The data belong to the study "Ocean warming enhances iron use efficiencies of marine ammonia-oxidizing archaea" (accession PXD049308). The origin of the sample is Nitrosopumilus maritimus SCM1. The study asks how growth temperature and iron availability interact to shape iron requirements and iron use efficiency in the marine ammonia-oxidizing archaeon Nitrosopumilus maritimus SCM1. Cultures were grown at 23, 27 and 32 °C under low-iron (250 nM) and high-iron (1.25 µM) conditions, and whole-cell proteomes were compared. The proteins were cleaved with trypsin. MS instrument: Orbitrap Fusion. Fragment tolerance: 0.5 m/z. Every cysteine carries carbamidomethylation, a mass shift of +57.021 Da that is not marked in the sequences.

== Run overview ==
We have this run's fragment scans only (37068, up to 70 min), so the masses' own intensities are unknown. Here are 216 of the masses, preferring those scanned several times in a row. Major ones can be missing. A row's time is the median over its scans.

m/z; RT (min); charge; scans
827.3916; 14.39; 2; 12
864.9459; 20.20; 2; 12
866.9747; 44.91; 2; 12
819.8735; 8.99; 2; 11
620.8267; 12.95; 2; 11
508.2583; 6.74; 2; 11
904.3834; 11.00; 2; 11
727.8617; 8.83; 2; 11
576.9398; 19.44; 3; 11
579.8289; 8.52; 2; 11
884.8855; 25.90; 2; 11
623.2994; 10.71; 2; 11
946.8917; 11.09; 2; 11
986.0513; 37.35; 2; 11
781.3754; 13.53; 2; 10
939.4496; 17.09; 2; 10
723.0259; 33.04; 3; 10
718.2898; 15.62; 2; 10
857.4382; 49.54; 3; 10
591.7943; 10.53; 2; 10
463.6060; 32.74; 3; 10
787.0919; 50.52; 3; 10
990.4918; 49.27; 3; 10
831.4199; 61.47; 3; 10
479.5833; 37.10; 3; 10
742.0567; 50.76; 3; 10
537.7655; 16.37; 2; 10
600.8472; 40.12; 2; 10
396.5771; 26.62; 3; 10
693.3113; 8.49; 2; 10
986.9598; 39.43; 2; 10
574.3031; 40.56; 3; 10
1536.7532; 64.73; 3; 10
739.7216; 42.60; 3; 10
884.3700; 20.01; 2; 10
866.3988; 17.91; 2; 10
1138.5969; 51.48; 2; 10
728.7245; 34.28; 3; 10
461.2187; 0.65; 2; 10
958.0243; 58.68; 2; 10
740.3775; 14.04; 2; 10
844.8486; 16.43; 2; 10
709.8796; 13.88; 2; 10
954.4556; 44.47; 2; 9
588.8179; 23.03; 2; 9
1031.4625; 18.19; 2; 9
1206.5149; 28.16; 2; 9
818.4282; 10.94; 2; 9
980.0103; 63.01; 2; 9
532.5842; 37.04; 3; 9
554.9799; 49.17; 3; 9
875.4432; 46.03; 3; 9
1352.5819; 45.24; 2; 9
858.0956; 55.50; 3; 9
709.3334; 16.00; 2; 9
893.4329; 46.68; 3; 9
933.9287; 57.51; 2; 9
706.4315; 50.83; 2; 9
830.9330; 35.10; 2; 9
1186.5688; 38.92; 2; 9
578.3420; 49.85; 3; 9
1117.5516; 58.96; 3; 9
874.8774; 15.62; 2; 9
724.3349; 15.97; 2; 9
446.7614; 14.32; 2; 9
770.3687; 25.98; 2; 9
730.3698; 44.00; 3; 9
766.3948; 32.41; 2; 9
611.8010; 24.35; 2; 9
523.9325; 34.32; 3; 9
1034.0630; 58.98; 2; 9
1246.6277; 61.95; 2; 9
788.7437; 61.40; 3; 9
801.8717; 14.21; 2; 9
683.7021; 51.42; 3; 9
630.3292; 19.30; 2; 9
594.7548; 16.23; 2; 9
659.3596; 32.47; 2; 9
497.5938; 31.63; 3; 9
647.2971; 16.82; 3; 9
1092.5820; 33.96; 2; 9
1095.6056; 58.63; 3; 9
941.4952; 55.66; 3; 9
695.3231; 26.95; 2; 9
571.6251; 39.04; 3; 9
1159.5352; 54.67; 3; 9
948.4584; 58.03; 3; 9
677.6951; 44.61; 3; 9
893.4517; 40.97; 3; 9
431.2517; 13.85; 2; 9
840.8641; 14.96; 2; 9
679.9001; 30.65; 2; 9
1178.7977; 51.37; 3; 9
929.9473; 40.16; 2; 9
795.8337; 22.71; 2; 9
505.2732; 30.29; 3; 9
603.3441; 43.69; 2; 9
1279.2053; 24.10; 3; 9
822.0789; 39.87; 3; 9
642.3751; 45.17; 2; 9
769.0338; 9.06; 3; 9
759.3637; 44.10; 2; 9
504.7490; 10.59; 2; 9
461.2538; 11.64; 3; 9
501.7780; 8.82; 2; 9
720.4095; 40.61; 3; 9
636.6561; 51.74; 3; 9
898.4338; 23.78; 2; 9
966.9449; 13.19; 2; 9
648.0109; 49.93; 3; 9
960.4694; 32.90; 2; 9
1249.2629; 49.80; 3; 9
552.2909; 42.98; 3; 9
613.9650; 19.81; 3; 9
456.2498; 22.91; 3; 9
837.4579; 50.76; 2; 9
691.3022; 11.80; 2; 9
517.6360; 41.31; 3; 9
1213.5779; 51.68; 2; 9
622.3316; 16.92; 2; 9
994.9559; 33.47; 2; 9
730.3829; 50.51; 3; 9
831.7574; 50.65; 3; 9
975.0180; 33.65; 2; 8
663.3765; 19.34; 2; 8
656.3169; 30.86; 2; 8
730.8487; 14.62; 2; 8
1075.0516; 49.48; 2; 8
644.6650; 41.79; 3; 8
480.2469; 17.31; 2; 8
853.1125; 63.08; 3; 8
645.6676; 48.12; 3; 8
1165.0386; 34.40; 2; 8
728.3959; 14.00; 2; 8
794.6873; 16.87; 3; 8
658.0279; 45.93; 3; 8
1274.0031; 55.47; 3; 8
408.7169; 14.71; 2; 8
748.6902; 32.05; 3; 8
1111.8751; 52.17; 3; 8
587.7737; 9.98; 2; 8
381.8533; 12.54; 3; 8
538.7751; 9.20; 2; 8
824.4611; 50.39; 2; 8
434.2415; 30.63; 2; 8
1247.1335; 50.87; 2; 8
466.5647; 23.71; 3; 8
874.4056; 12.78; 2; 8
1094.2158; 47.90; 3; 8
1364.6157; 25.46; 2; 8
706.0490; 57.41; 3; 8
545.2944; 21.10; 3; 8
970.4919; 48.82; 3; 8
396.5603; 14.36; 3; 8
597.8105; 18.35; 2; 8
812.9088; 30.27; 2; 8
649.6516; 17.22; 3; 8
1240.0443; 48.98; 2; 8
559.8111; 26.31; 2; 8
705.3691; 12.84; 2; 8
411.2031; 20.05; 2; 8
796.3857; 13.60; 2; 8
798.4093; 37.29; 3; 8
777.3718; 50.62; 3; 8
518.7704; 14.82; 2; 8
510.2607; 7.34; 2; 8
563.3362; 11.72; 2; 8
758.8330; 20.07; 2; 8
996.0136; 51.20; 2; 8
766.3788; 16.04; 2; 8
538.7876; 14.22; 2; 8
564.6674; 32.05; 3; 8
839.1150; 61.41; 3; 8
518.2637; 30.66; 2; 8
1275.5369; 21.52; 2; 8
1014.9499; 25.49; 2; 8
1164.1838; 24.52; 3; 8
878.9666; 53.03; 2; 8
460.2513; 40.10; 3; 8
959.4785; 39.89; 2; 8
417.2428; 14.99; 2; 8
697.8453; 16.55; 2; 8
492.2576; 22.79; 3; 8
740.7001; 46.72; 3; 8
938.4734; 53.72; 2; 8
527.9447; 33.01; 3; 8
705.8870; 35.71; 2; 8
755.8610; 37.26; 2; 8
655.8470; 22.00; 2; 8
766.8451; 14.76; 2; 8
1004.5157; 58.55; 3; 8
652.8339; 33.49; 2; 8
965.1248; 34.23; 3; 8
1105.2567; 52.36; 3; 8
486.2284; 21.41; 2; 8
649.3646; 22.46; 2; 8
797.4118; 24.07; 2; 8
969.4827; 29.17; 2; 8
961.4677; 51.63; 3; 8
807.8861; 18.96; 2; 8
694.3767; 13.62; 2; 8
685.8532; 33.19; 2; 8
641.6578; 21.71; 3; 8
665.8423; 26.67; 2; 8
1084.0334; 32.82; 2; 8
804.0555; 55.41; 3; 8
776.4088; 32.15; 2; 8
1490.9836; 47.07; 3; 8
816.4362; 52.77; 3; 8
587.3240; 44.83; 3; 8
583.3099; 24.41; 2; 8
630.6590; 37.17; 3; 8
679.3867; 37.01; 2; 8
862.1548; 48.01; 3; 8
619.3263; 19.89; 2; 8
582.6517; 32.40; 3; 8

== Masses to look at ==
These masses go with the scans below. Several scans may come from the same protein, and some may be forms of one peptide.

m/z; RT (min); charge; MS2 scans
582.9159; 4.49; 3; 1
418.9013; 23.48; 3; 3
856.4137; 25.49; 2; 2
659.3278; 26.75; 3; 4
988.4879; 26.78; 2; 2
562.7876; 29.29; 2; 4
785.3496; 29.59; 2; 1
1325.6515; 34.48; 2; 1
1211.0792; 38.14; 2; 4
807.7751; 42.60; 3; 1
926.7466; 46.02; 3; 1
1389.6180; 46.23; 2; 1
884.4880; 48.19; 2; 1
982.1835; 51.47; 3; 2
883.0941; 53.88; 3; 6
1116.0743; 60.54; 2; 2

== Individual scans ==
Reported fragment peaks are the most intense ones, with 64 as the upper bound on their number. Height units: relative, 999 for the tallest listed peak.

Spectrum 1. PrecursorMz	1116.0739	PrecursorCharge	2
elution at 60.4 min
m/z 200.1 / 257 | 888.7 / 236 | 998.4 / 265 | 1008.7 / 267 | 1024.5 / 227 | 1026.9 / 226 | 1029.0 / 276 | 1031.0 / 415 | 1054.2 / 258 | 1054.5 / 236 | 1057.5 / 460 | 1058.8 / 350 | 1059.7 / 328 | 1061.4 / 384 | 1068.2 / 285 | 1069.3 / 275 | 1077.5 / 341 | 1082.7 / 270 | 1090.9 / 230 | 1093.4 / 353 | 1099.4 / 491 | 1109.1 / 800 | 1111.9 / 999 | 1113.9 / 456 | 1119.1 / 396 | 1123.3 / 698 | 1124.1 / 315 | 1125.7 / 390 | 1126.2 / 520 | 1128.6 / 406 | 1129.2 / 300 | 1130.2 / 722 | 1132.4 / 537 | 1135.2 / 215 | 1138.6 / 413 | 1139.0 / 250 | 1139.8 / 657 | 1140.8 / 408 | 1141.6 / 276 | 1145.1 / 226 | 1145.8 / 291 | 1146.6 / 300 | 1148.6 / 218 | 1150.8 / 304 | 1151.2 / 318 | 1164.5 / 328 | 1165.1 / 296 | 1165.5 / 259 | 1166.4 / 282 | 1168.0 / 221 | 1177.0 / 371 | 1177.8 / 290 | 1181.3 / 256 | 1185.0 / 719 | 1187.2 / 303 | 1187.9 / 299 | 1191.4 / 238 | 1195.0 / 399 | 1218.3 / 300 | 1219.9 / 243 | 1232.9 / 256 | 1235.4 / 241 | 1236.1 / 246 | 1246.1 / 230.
Assignments:
ion	m/z
a2	200.1
Best candidate: NLIGTNNEIESMLWNELLK
How sure: 60%

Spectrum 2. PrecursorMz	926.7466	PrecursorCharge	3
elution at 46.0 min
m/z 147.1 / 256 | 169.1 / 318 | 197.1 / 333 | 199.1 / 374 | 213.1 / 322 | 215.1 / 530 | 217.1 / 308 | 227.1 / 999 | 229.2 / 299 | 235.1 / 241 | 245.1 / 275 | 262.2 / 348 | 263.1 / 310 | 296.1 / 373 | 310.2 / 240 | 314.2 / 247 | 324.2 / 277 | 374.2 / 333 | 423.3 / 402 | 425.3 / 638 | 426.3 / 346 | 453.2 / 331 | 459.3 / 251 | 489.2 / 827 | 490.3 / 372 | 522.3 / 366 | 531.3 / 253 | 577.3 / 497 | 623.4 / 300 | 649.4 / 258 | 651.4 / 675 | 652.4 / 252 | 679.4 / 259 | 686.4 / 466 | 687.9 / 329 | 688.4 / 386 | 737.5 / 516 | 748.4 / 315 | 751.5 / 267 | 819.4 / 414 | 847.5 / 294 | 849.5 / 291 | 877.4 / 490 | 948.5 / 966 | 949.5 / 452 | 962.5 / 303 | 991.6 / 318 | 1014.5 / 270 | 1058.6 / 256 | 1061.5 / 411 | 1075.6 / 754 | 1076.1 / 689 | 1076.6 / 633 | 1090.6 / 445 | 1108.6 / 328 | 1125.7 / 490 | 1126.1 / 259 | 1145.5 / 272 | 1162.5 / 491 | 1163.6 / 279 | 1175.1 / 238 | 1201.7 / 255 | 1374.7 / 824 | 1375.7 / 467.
Assignments:
ion	m/z
y1	147.1
y2	262.2
y4	490.3
y5	577.3
y7	819.4
y8	948.5
y9	1061.5
y9(2+)	531.3
y10	1162.5
y12	1374.7
y12(2+)	687.9
b13(2+)	751.5
y2-NH3	245.1
a2	215.1
a4	459.3
b20(2+) or y10-NH3	1145.5
y8 isotope	949.5
y10 isotope	1163.6
y12 isotope	1375.7
Best candidate: ELPFEDPMDSENPDTIEELSDIDK
How sure: 90%

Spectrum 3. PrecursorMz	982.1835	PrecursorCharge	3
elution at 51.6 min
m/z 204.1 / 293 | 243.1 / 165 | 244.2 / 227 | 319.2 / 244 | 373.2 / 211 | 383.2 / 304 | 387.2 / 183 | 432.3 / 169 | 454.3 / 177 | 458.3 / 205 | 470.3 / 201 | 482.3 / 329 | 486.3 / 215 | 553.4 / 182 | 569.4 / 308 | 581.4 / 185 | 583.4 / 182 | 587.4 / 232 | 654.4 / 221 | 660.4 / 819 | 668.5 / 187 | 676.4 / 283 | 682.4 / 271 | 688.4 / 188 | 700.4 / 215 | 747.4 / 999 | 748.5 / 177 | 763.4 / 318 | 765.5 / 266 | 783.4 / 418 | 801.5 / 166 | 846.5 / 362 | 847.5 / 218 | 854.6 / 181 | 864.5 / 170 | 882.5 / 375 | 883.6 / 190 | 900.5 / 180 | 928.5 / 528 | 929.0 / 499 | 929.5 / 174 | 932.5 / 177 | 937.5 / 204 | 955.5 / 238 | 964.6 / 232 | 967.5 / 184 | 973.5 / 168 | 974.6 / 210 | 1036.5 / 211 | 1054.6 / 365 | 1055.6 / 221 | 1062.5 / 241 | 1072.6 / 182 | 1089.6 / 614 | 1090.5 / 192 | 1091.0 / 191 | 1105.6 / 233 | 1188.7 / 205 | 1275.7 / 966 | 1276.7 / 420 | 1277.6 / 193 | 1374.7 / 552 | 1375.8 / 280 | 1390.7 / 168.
Assignments:
ion	m/z
y2	204.1
y3	319.2
y4	432.3
y6	676.4
y7	763.4
y10	1105.6
y10(2+)	553.4
y13	1390.7
b4	373.2
b5	486.3
b6	587.4
b7	700.4
b8	801.5
b9	900.5
b11	1072.6
b22(2+)	1091.0
y9-NH3	973.5
b6-H2O	569.4
b7-H2O	682.4
b8-H2O	783.4
b9-H2O	882.5
b11-H2O	1054.6
a5	458.3
b9-H2O isotope	883.6
b11-H2O isotope	1055.6
Best candidate: VSADITLTVTAPNGNVVSVDQVSPM[Oxidation]LDGK at M+1
How sure: 90%

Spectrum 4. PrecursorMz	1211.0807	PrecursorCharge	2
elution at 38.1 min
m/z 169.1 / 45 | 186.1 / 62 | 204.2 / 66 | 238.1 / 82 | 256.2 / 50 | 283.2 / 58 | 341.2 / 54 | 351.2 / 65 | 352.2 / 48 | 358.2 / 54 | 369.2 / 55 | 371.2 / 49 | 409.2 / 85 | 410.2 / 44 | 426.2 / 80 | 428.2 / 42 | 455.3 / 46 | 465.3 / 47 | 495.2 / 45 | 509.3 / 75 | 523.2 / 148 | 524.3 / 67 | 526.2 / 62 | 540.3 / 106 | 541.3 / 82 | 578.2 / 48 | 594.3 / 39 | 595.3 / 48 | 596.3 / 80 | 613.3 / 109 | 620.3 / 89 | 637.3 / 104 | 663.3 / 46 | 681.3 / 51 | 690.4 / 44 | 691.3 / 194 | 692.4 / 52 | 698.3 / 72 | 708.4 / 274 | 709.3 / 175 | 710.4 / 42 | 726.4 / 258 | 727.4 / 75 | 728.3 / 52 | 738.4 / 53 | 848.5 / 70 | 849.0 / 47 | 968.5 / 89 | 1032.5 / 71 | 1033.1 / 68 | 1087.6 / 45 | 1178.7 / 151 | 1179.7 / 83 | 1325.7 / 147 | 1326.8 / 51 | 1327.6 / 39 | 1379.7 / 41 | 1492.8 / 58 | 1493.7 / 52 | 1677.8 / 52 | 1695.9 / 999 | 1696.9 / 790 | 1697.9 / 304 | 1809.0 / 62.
Assignments:
ion	m/z
y2	204.2
y6	738.4
y8	968.5
y10	1178.7
y11	1325.7
y11(2+)	663.3
y15	1695.9
y15(2+)	848.5
y16	1809.0
y19(2+)	1032.5
b4	358.2
b5	455.3
b6	526.2
b7	613.3
b8	726.4
y2-H2O	186.1
y15-H2O	1677.8
b4-NH3	341.2
b6-NH3	509.3
b7-H2O	595.3
b7-NH3	596.3
b8-H2O	708.4
a8	698.3
b8 isotope	727.4
y10 isotope	1179.7
y11 isotope	1326.8
y15 isotope	1696.9
Best candidate: GDANPASIPGTDFPITEEEYIGK
How sure: 90%

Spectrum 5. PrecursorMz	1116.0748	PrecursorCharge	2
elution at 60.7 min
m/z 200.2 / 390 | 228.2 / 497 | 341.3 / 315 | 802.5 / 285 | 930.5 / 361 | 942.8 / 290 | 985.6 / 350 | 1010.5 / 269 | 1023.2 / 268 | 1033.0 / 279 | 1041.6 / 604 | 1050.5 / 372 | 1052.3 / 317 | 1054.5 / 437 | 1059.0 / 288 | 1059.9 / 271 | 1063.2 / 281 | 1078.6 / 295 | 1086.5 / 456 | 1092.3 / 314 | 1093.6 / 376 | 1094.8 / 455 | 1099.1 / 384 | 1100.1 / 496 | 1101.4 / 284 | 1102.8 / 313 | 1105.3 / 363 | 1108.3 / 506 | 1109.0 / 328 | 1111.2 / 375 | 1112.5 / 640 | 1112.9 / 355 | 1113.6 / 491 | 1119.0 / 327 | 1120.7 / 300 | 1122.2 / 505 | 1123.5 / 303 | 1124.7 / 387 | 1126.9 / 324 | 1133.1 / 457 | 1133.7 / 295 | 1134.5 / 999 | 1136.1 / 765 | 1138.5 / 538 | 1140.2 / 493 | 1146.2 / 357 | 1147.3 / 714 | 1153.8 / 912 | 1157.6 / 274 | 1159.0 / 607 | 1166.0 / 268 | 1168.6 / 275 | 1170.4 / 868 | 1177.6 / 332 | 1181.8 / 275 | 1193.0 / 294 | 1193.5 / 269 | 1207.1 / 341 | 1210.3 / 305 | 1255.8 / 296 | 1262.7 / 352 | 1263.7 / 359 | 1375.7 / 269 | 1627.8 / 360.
Assignments:
ion	m/z
y6	802.5
y9	1133.7
y10	1262.7
y11	1375.7
y18(2+)	1059.0
b2	228.2
b3	341.3
b11-NH3	1168.6
a2	200.2
a11	1157.6
Best candidate: NLIGTNNEIESMLWNELLK
How sure: 90%

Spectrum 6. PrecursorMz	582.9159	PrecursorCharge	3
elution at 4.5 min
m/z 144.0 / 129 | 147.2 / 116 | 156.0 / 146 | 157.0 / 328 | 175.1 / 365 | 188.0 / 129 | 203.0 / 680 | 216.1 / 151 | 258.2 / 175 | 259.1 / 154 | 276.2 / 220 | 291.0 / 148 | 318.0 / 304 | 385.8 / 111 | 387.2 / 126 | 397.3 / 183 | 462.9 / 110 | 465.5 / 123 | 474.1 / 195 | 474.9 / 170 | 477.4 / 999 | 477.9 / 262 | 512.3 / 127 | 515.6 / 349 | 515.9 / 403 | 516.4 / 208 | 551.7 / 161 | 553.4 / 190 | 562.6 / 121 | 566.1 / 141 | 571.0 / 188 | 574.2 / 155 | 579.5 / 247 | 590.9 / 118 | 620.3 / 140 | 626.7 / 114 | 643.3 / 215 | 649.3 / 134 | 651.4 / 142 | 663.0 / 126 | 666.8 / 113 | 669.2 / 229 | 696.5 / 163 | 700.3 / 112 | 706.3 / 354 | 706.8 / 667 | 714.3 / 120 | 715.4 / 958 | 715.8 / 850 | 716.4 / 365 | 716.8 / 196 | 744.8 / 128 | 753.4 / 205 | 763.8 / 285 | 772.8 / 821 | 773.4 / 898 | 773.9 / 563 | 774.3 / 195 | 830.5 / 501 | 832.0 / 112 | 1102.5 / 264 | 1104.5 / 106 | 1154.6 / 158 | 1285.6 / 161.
Assignments:
ion	m/z
y1	147.2
y2	276.2
y5	620.3
y9	1102.5
y9(2+)	551.7
y11(2+)	666.8
y12(2+)	715.4
y12(3+)	477.4
y13(2+)	772.8
y13(3+)	515.9
y14(2+)	830.5
b2	203.0
b3	318.0
y12-H2O(2+)	706.3
y13-H2O(2+)	763.8
b12-H2O(2+)	663.0
a2	175.1
y3-H2O or a4	387.2
Best candidate: SDDPTEHSEESKEEK
How sure: 99%

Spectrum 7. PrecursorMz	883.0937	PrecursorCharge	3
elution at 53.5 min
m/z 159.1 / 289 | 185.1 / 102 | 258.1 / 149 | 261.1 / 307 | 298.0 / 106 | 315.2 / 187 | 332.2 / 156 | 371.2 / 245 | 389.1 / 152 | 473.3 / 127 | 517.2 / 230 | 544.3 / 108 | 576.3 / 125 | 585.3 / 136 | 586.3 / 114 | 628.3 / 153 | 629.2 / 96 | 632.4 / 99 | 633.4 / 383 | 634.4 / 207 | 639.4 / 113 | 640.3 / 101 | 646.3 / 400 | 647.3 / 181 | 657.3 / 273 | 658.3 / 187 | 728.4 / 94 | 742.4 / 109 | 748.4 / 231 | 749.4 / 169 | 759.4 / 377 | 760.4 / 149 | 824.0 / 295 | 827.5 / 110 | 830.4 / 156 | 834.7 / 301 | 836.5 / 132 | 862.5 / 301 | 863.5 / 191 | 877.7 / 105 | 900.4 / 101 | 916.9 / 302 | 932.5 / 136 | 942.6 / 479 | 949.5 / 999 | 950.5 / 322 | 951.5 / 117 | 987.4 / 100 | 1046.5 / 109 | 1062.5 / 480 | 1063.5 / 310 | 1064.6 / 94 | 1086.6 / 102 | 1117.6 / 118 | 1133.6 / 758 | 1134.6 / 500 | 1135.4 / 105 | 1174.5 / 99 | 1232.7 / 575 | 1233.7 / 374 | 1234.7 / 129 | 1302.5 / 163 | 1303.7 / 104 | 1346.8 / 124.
Assignments:
ion	m/z
y2	261.1
y3	332.2
y5	576.3
y6	633.4
y7	748.4
y8	862.5
y9	949.5
y10	1062.5
y11	1133.6
y12	1232.7
b3	389.1
b4	517.2
b5	646.3
b6	759.4
b7	830.4
b9	1046.5
b11	1174.5
b12	1302.5
y3-NH3	315.2
y14-H2O(2+)	728.4
b2-H2O	185.1
b3-H2O	371.2
b5-H2O	628.3
b6-NH3	742.4
b10-NH3	1086.6
immonium W	159.1
y6 isotope	634.4
b5 isotope	647.3
b6 isotope	760.4
y8 isotope	863.5
y10 isotope	1063.5
y11 isotope	1134.6
y12 isotope	1233.7
b12 isotope	1303.7
Best candidate: DSWQEIADTGAQIVAISNDGPFANK
How sure: 99%

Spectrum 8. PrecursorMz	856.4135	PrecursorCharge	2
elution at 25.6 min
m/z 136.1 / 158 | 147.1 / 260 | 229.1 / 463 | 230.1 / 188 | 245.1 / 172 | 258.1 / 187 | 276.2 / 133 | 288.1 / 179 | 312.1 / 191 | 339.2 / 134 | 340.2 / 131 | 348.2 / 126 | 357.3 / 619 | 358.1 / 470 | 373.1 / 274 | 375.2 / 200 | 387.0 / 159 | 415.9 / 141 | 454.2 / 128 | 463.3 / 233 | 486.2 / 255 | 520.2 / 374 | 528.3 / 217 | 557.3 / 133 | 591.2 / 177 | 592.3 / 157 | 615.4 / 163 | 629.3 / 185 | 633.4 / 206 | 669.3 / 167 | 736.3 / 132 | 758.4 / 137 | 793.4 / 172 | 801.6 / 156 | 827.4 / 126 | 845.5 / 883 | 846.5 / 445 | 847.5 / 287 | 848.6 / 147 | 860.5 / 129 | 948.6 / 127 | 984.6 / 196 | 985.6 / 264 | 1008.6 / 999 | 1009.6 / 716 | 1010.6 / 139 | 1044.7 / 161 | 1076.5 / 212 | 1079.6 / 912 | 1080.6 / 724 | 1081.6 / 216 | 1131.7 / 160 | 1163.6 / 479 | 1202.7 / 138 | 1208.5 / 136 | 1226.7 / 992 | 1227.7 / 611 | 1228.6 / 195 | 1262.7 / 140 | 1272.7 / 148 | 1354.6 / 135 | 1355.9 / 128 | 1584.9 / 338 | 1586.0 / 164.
Assignments:
ion	m/z
y1	147.1
y3	357.3
y5	528.3
y6	629.3
y7	758.4
y8	845.5
y9	1008.6
y10	1079.6
y11	1226.7
y12	1354.6
b2	229.1
b4	486.2
b5	633.4
y8-H2O	827.4
b5-H2O	615.4
immonium Y	136.1
y8 isotope	846.5
y9 isotope	1009.6
y10 isotope	1080.6
y11 isotope	1227.7
Best candidate: IDEQFAYSETGNPLK
How sure: 99%

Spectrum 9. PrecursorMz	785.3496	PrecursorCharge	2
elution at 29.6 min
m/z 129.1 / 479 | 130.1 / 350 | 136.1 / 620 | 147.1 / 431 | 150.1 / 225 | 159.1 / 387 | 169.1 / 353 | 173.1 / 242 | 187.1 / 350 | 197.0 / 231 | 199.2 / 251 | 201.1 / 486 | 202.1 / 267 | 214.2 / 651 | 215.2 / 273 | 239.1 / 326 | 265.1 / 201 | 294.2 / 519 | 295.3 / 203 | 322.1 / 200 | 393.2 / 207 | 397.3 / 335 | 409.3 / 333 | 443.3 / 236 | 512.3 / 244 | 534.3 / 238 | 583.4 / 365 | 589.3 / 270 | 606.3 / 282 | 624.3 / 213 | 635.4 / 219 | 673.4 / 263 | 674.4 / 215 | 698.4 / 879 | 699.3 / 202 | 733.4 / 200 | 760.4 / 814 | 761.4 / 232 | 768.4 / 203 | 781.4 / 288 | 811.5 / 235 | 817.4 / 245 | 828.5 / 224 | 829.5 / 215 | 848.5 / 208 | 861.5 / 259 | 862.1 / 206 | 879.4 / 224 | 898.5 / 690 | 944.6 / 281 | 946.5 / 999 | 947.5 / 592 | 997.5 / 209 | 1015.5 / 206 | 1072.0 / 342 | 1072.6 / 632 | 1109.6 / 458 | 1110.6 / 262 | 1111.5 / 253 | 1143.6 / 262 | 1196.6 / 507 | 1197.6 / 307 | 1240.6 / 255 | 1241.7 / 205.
Assignments:
ion	m/z
y1	147.1
y2	294.2
y3	409.3
y5	673.4
y6	760.4
y7	946.5
y8	1109.6
y9	1196.6
b6	624.3
y1-H2O	129.1
b5-H2O	443.3
b6-H2O	606.3
b8-H2O	879.4
b10-H2O	1143.6
immonium Y	136.1
y6 isotope	761.4
y7 isotope	947.5
y8 isotope	1110.6
y9 isotope	1197.6
Best candidate: TGTNSYWSTYDFK
How sure: 99%

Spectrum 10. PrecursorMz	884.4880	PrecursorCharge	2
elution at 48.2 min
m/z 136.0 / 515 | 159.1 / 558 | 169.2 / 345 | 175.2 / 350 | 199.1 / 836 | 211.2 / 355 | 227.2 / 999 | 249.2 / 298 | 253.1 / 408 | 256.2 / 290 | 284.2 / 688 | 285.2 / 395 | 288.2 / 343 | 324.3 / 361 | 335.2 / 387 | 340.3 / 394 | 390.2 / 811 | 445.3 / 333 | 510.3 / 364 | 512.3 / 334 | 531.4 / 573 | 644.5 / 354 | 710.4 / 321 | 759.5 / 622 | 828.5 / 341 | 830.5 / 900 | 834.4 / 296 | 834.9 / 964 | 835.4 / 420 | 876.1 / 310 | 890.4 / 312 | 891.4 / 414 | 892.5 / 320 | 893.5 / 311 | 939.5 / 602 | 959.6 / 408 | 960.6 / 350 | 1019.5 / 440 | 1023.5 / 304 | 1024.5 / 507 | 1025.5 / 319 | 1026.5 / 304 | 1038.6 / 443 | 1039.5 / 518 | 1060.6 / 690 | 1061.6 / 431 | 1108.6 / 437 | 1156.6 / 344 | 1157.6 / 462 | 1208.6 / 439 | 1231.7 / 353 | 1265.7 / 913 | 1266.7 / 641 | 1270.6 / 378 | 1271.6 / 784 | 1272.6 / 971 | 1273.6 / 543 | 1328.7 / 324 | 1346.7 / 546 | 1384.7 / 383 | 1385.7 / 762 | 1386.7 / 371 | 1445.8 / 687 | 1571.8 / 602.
Assignments:
ion	m/z
y10	1157.6
b2	227.2
b3	340.3
b5	512.3
b10	1039.5
b12	1265.7
a2	199.1
b12 isotope	1266.7
Best candidate: EPLDGVSLMPLINNKK
How sure: 55%

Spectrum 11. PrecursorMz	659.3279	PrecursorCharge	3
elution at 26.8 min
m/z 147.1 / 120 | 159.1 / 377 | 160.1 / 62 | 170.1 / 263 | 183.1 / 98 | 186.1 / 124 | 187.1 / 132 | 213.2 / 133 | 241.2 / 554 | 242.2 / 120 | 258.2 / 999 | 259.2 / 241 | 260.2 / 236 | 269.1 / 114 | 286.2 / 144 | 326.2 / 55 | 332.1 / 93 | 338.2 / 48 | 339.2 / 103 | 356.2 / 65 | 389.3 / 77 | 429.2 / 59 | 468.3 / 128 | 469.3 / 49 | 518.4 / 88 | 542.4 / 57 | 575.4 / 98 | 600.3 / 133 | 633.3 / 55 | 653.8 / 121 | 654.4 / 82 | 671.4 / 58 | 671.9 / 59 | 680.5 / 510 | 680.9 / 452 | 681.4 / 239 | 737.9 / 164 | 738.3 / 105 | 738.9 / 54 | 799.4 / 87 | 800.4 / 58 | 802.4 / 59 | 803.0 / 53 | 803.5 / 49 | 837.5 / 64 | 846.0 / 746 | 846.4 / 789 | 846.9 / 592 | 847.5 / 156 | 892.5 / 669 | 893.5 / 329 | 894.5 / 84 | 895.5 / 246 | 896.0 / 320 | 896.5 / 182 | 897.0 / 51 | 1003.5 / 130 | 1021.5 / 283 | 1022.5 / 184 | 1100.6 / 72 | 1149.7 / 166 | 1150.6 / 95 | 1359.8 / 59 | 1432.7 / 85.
Assignments:
ion	m/z
y1	147.1
y2	260.2
y3	389.3
y4	518.4
y5	681.4
y7	892.5
y8	1021.5
y9	1149.7
y9(2+)	575.4
y11	1359.8
y11(2+)	680.5
y12(2+)	737.9
y13(2+)	802.4
y14(2+)	846.0
y15(2+)	895.5
b2	286.2
y8-H2O	1003.5
y11-H2O(2+)	671.4
b2-NH3	269.1
b3-NH3	356.2
b5-NH3	600.3
a2	258.2
a7	799.4
immonium W	159.1
y7 isotope	893.5
y8 isotope	1022.5
y9 isotope	1150.6
Best candidate: WVSEDPLKEPNYEEIK
How sure: 99%

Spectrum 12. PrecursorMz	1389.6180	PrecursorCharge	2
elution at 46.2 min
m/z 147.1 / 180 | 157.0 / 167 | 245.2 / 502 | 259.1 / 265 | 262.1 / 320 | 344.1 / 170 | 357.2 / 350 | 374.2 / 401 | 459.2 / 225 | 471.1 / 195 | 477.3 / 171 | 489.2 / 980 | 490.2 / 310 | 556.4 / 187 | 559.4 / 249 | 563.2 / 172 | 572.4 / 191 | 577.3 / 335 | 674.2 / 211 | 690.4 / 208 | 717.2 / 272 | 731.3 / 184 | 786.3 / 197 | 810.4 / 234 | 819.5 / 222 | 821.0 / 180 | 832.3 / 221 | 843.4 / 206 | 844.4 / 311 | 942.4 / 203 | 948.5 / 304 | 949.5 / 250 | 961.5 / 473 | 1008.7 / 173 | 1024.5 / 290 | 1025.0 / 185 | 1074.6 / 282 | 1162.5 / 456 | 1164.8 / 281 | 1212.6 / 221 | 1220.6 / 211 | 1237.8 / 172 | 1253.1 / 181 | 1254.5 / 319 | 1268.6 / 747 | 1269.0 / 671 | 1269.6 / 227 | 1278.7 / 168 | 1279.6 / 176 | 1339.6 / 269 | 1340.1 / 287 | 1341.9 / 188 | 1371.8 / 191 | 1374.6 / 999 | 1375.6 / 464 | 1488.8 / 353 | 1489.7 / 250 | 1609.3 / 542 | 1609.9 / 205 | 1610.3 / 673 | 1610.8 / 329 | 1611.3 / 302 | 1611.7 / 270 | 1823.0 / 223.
Same neutral mass as scan 2, in a different charge state and at about the same time. Shared peaks include that scan's y1, y2, y5, y7, y8, y10 and y12.
Assignments:
ion	m/z
y1	147.1
y2	262.1
y5	577.3
y6	690.4
y7	819.5
y8	948.5
y10	1162.5
y12	1374.6
y13	1488.8
y18(2+)	1024.5
y22(2+)	1268.6
b6	731.3
b9	1074.6
y3-H2O	357.2
b7-H2O	810.4
a4	459.2
y12 isotope	1375.6
y13 isotope	1489.7
Best candidate: ELPFEDPMDSENPDTIEELSDIDK
How sure: 99%

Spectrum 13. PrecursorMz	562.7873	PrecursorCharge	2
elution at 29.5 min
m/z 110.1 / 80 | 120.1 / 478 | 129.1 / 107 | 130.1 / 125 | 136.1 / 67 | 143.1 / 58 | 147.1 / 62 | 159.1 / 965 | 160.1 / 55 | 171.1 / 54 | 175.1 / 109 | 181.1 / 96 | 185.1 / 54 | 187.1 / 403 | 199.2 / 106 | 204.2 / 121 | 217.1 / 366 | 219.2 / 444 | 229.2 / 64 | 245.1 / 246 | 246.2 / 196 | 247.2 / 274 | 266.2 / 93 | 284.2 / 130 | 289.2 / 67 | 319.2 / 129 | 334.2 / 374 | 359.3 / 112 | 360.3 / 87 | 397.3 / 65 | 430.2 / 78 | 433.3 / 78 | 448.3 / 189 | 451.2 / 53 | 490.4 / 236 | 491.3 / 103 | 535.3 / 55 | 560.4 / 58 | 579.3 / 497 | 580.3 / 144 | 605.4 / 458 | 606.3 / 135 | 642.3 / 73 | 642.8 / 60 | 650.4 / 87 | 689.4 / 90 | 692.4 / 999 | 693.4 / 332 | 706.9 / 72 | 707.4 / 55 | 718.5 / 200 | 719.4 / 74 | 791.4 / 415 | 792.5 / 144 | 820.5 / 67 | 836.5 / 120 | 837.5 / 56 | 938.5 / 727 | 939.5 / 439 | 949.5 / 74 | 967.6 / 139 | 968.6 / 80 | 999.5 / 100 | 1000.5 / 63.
Assignments:
ion	m/z
y1	147.1
y2	204.2
y3	319.2
y4	448.3
y5	579.3
y6	692.4
y7	791.4
y8	938.5
b2	187.1
b3	334.2
b4	433.3
y1-H2O	129.1
y1-NH3	130.1
y4-H2O	430.2
a2	159.1
immonium F	120.1
y5 isotope	580.3
y6 isotope	693.4
y7 isotope	792.5
y8 isotope	939.5
Best candidate: SVFVIMEDGK
How sure: 99%

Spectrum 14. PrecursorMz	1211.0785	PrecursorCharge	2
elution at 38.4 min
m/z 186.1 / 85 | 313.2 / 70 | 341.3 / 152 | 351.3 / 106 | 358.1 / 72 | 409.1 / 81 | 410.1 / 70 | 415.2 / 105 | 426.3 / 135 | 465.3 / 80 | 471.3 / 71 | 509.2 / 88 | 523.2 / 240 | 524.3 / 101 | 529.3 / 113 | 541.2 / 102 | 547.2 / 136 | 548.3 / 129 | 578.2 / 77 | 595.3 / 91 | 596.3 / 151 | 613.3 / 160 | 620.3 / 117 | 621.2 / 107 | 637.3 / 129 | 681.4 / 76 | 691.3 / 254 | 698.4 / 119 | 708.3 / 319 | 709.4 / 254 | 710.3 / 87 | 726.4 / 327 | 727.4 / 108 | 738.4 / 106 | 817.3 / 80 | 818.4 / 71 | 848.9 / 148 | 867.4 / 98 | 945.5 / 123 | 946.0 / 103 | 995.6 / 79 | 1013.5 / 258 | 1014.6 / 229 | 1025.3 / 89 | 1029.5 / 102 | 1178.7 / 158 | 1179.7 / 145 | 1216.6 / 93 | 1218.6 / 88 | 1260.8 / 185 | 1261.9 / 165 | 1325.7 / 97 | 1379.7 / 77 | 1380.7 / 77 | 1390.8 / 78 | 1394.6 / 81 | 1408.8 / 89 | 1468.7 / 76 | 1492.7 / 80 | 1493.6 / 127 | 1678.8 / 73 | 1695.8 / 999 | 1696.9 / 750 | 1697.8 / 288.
The same precursor as scan 4 and at about the same time. Recurring here: that scan's b4, b7, b8, y6, y10, y11 and y15.
Assignments:
ion	m/z
y6	738.4
y7	867.4
y10	1178.7
y11	1325.7
y15	1695.8
b4	358.1
b7	613.3
b8	726.4
y2-H2O	186.1
y15-NH3	1678.8
b4-NH3	341.3
b6-NH3	509.2
b7-H2O	595.3
b7-NH3	596.3
b8-H2O	708.3
a8	698.4
b8 isotope	727.4
y10 isotope	1179.7
y15 isotope	1696.9
Best candidate: GDANPASIPGTDFPITEEEYIGK
How sure: 90%

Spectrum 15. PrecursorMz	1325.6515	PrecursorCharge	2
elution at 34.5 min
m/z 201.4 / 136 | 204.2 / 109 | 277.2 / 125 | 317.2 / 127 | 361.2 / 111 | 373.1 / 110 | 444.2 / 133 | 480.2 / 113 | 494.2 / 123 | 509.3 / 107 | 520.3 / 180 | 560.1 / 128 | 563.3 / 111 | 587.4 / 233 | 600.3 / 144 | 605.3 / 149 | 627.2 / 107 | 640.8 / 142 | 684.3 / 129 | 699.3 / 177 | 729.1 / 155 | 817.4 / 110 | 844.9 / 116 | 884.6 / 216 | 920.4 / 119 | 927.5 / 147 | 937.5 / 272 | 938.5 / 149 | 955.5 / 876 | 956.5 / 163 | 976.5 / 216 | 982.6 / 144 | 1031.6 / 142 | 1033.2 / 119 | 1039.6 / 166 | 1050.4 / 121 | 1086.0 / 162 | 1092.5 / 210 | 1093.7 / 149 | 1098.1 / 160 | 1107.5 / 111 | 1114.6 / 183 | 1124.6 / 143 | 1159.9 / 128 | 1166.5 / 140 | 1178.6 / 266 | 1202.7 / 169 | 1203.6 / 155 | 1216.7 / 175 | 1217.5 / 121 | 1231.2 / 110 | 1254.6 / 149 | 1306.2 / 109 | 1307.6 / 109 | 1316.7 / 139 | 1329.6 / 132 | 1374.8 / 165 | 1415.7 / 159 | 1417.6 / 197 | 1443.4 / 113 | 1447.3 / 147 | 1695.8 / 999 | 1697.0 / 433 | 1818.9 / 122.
Relative to scan 4, this peptide measures about 229.14 Da heavier. The peaks in common include that scan's y2, y10 and y15. Moved by the same mass: that scan's b4 to 587.4 (b6 here), b5 to 684.3 (b7 here), b8 to 955.5 (b10 here).
Assignments:
ion	m/z
y2	204.2
y3	317.2
y4	480.2
y10	1178.6
y15	1695.8
b6	587.4
b7	684.3
b10	955.5
b10-H2O	937.5
b12-NH3	1092.5
a10	927.5
b14-H2O or y11-H2O	1307.6
precursor-H2O(2+)	1316.7
b10 isotope	956.5
b12-NH3 isotope	1093.7
y15 isotope	1697.0
Best candidate: TKGDANPASIPGTDFPITEEEYIGK
How sure: 90%

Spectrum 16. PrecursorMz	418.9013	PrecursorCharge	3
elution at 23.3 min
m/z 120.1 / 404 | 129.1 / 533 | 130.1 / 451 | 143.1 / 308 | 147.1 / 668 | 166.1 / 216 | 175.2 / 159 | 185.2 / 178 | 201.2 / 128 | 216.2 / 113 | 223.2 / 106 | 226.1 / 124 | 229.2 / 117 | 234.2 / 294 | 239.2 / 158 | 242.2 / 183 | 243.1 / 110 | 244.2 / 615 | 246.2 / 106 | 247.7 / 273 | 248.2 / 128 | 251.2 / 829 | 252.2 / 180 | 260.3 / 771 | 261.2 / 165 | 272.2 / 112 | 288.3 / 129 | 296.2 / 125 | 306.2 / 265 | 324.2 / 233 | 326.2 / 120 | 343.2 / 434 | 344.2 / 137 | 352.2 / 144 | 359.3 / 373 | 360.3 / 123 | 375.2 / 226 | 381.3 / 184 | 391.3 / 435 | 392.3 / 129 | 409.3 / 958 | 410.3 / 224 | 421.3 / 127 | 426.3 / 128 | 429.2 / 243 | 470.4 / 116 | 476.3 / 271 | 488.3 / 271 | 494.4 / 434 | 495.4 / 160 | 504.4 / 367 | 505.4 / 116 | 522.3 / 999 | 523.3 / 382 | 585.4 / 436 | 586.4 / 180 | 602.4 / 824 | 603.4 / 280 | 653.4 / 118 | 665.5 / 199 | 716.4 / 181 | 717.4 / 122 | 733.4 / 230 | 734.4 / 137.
Assignments:
ion	m/z
y1	147.1
y2	260.3
y3	359.3
y4	488.3
y5	602.4
y6	733.4
b2	251.2
b3	352.2
b4	409.3
b5	522.3
b6	653.4
y1-H2O	129.1
y2-H2O	242.2
y4-H2O	470.4
b4-H2O	391.3
a2	223.2
a4 or y10(3+)	381.3
y3 isotope	360.3
b4-H2O isotope	392.3
b4 isotope	410.3
b5 isotope	523.3
y5 isotope	603.4
y6 isotope	734.4
Best candidate: IHTGIMNEVLK
How sure: 99%

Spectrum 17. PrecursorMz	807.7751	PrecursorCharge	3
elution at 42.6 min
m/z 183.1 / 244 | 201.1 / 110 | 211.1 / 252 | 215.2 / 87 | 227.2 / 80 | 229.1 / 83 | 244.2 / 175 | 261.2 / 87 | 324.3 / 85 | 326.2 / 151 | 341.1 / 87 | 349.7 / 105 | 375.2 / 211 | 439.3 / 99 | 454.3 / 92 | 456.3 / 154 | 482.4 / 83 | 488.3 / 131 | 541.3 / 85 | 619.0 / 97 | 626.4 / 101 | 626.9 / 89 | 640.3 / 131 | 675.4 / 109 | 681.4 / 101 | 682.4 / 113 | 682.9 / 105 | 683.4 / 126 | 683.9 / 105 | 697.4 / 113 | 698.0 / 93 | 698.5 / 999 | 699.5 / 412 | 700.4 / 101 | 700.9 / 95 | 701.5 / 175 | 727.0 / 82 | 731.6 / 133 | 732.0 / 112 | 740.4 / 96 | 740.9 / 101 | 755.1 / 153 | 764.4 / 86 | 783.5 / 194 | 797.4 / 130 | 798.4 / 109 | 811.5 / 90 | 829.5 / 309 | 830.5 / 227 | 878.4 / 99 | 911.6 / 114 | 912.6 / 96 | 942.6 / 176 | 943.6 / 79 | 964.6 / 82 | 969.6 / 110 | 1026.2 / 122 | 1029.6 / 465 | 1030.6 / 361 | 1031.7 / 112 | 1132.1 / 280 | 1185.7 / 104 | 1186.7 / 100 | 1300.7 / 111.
Assignments:
ion	m/z
y2	261.2
y3	375.2
y4	488.3
y6	698.5
y7	829.5
y8	942.6
y9	1029.6
y11	1185.7
y12	1300.7
b2	211.1
b3	324.3
b4	439.3
b8	911.6
b8(2+)	456.3
b11(2+)	619.0
b14(2+)	740.4
b15(2+)	797.4
y2-NH3	244.2
y6-NH3	681.4
b14-H2O(2+)	731.6
a2	183.1
a6	626.4
y7-H2O or y15-H2O(2+)	811.5
y6 isotope	699.5
y8 isotope	943.6
y9 isotope	1030.6
Best candidate: IPLDNTKEPLDGVSLMPLINNK
How sure: 99%

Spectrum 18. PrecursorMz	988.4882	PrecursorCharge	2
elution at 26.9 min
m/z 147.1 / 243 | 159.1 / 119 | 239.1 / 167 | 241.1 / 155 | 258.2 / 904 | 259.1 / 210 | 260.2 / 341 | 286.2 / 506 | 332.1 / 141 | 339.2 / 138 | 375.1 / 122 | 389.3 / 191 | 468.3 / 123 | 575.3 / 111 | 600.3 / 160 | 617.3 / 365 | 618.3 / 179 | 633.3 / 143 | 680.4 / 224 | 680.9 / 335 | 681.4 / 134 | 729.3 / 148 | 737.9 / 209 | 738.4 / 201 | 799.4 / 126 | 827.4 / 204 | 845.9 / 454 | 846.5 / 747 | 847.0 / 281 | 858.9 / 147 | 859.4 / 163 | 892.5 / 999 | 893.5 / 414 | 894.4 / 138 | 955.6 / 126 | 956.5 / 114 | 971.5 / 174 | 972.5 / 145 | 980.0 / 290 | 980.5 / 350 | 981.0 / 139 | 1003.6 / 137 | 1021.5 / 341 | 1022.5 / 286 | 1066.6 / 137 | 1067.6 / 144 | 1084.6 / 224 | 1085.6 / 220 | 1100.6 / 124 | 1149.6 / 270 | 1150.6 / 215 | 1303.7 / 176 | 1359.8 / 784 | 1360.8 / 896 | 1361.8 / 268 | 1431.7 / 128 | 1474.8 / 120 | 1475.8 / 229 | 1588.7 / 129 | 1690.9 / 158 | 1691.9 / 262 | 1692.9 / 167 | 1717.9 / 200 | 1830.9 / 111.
Same neutral mass as scan 11, in a different charge state and at about the same time. Recurring here: scan 11's y7, y8, y9, y9(2+), y11, y11(2+), y12(2+) and y14(2+).
Assignments:
ion	m/z
y1	147.1
y2	260.2
y3	389.3
y5	681.4
y7	892.5
y8	1021.5
y9	1149.6
y9(2+)	575.3
y11	1359.8
y11(2+)	680.4
y12	1474.8
y12(2+)	737.9
y14	1690.9
y14(2+)	845.9
b2	286.2
b5	617.3
b7	827.4
b8	955.6
b9	1084.6
b14(2+)	858.9
y8-H2O	1003.6
b5-NH3	600.3
b9-H2O	1066.6
b9-NH3	1067.6
a2	258.2
a7	799.4
b5 isotope	618.3
y7 isotope	893.5
y9 isotope	1150.6
Best candidate: WVSEDPLKEPNYEEIK
How sure: 99%

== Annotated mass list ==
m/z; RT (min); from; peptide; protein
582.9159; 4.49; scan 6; SDDPTEHSEESKEEK; Peptidase S26B, signal peptidase (A9A2X6)
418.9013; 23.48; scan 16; IHTGIMNEVLK; Sulfatase (A9A1T3)
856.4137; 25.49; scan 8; IDEQFAYSETGNPLK; Sulfatase (A9A1T3)
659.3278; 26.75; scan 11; WVSEDPLKEPNYEEIK; Alkyl hydroperoxide reductase/ Thiol specific antioxidant/ Mal allergen (A9A343)
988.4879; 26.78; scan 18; WVSEDPLKEPNYEEIK; Alkyl hydroperoxide reductase/ Thiol specific antioxidant/ Mal allergen (A9A343)
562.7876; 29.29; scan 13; SVFVIMEDGK; Alkyl hydroperoxide reductase/ Thiol specific antioxidant/ Mal allergen (A9A343)
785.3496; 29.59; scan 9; TGTNSYWSTYDFK; Sulfatase (A9A1T3)
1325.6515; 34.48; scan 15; TKGDANPASIPGTDFPITEEEYIGK; Peptidase S26B, signal peptidase (A9A2X6)
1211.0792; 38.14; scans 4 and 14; GDANPASIPGTDFPITEEEYIGK; Peptidase S26B, signal peptidase (A9A2X6)
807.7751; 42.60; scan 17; IPLDNTKEPLDGVSLMPLINNK; Sulfatase (A9A1T3)
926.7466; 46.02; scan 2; ELPFEDPMDSENPDTIEELSDIDK; Peptidase S26B, signal peptidase (A9A2X6)
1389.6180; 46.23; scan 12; ELPFEDPMDSENPDTIEELSDIDK; Peptidase S26B, signal peptidase (A9A2X6)
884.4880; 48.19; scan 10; EPLDGVSLMPLINNKK (uncertain); Sulfatase (A9A1T3), if the peptide is right
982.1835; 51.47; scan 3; VSADITLTVTAPNGNVVSVDQVSPM[Oxidation]LDGK at M+1; PEFG-CTERM sorting domain-containing protein (A9A456)
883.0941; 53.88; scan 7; DSWQEIADTGAQIVAISNDGPFANK; Alkyl hydroperoxide reductase/ Thiol specific antioxidant/ Mal allergen (A9A343)
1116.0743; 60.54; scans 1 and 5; NLIGTNNEIESMLWNELLK; Sulfatase (A9A1T3)

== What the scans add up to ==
- Scans 2, 4, 6, 12, 14 and 15: 4 peptides of Peptidase S26B, signal peptidase (Nmar_0208, A9A2X6). These scans cover residues 102-126, 170-193 and 220-234 of its 236 residues.
- Scans 5, 8, 9, 16 and 17: 5 peptides of Sulfatase (Nmar_0156, A9A1T3). These scans cover residues 61-73, 149-159, 271-292, 294-308 and 351-369 of its 374 residues. Scans 1 and 10 may belong here too.
- Scans 7, 11, 13 and 18: 3 peptides of Alkyl hydroperoxide reductase/ Thiol specific antioxidant/ Mal allergen (Nmar_0275, A9A343). These scans cover residues 54-78, 121-130 and 135-150 of its 154 residues.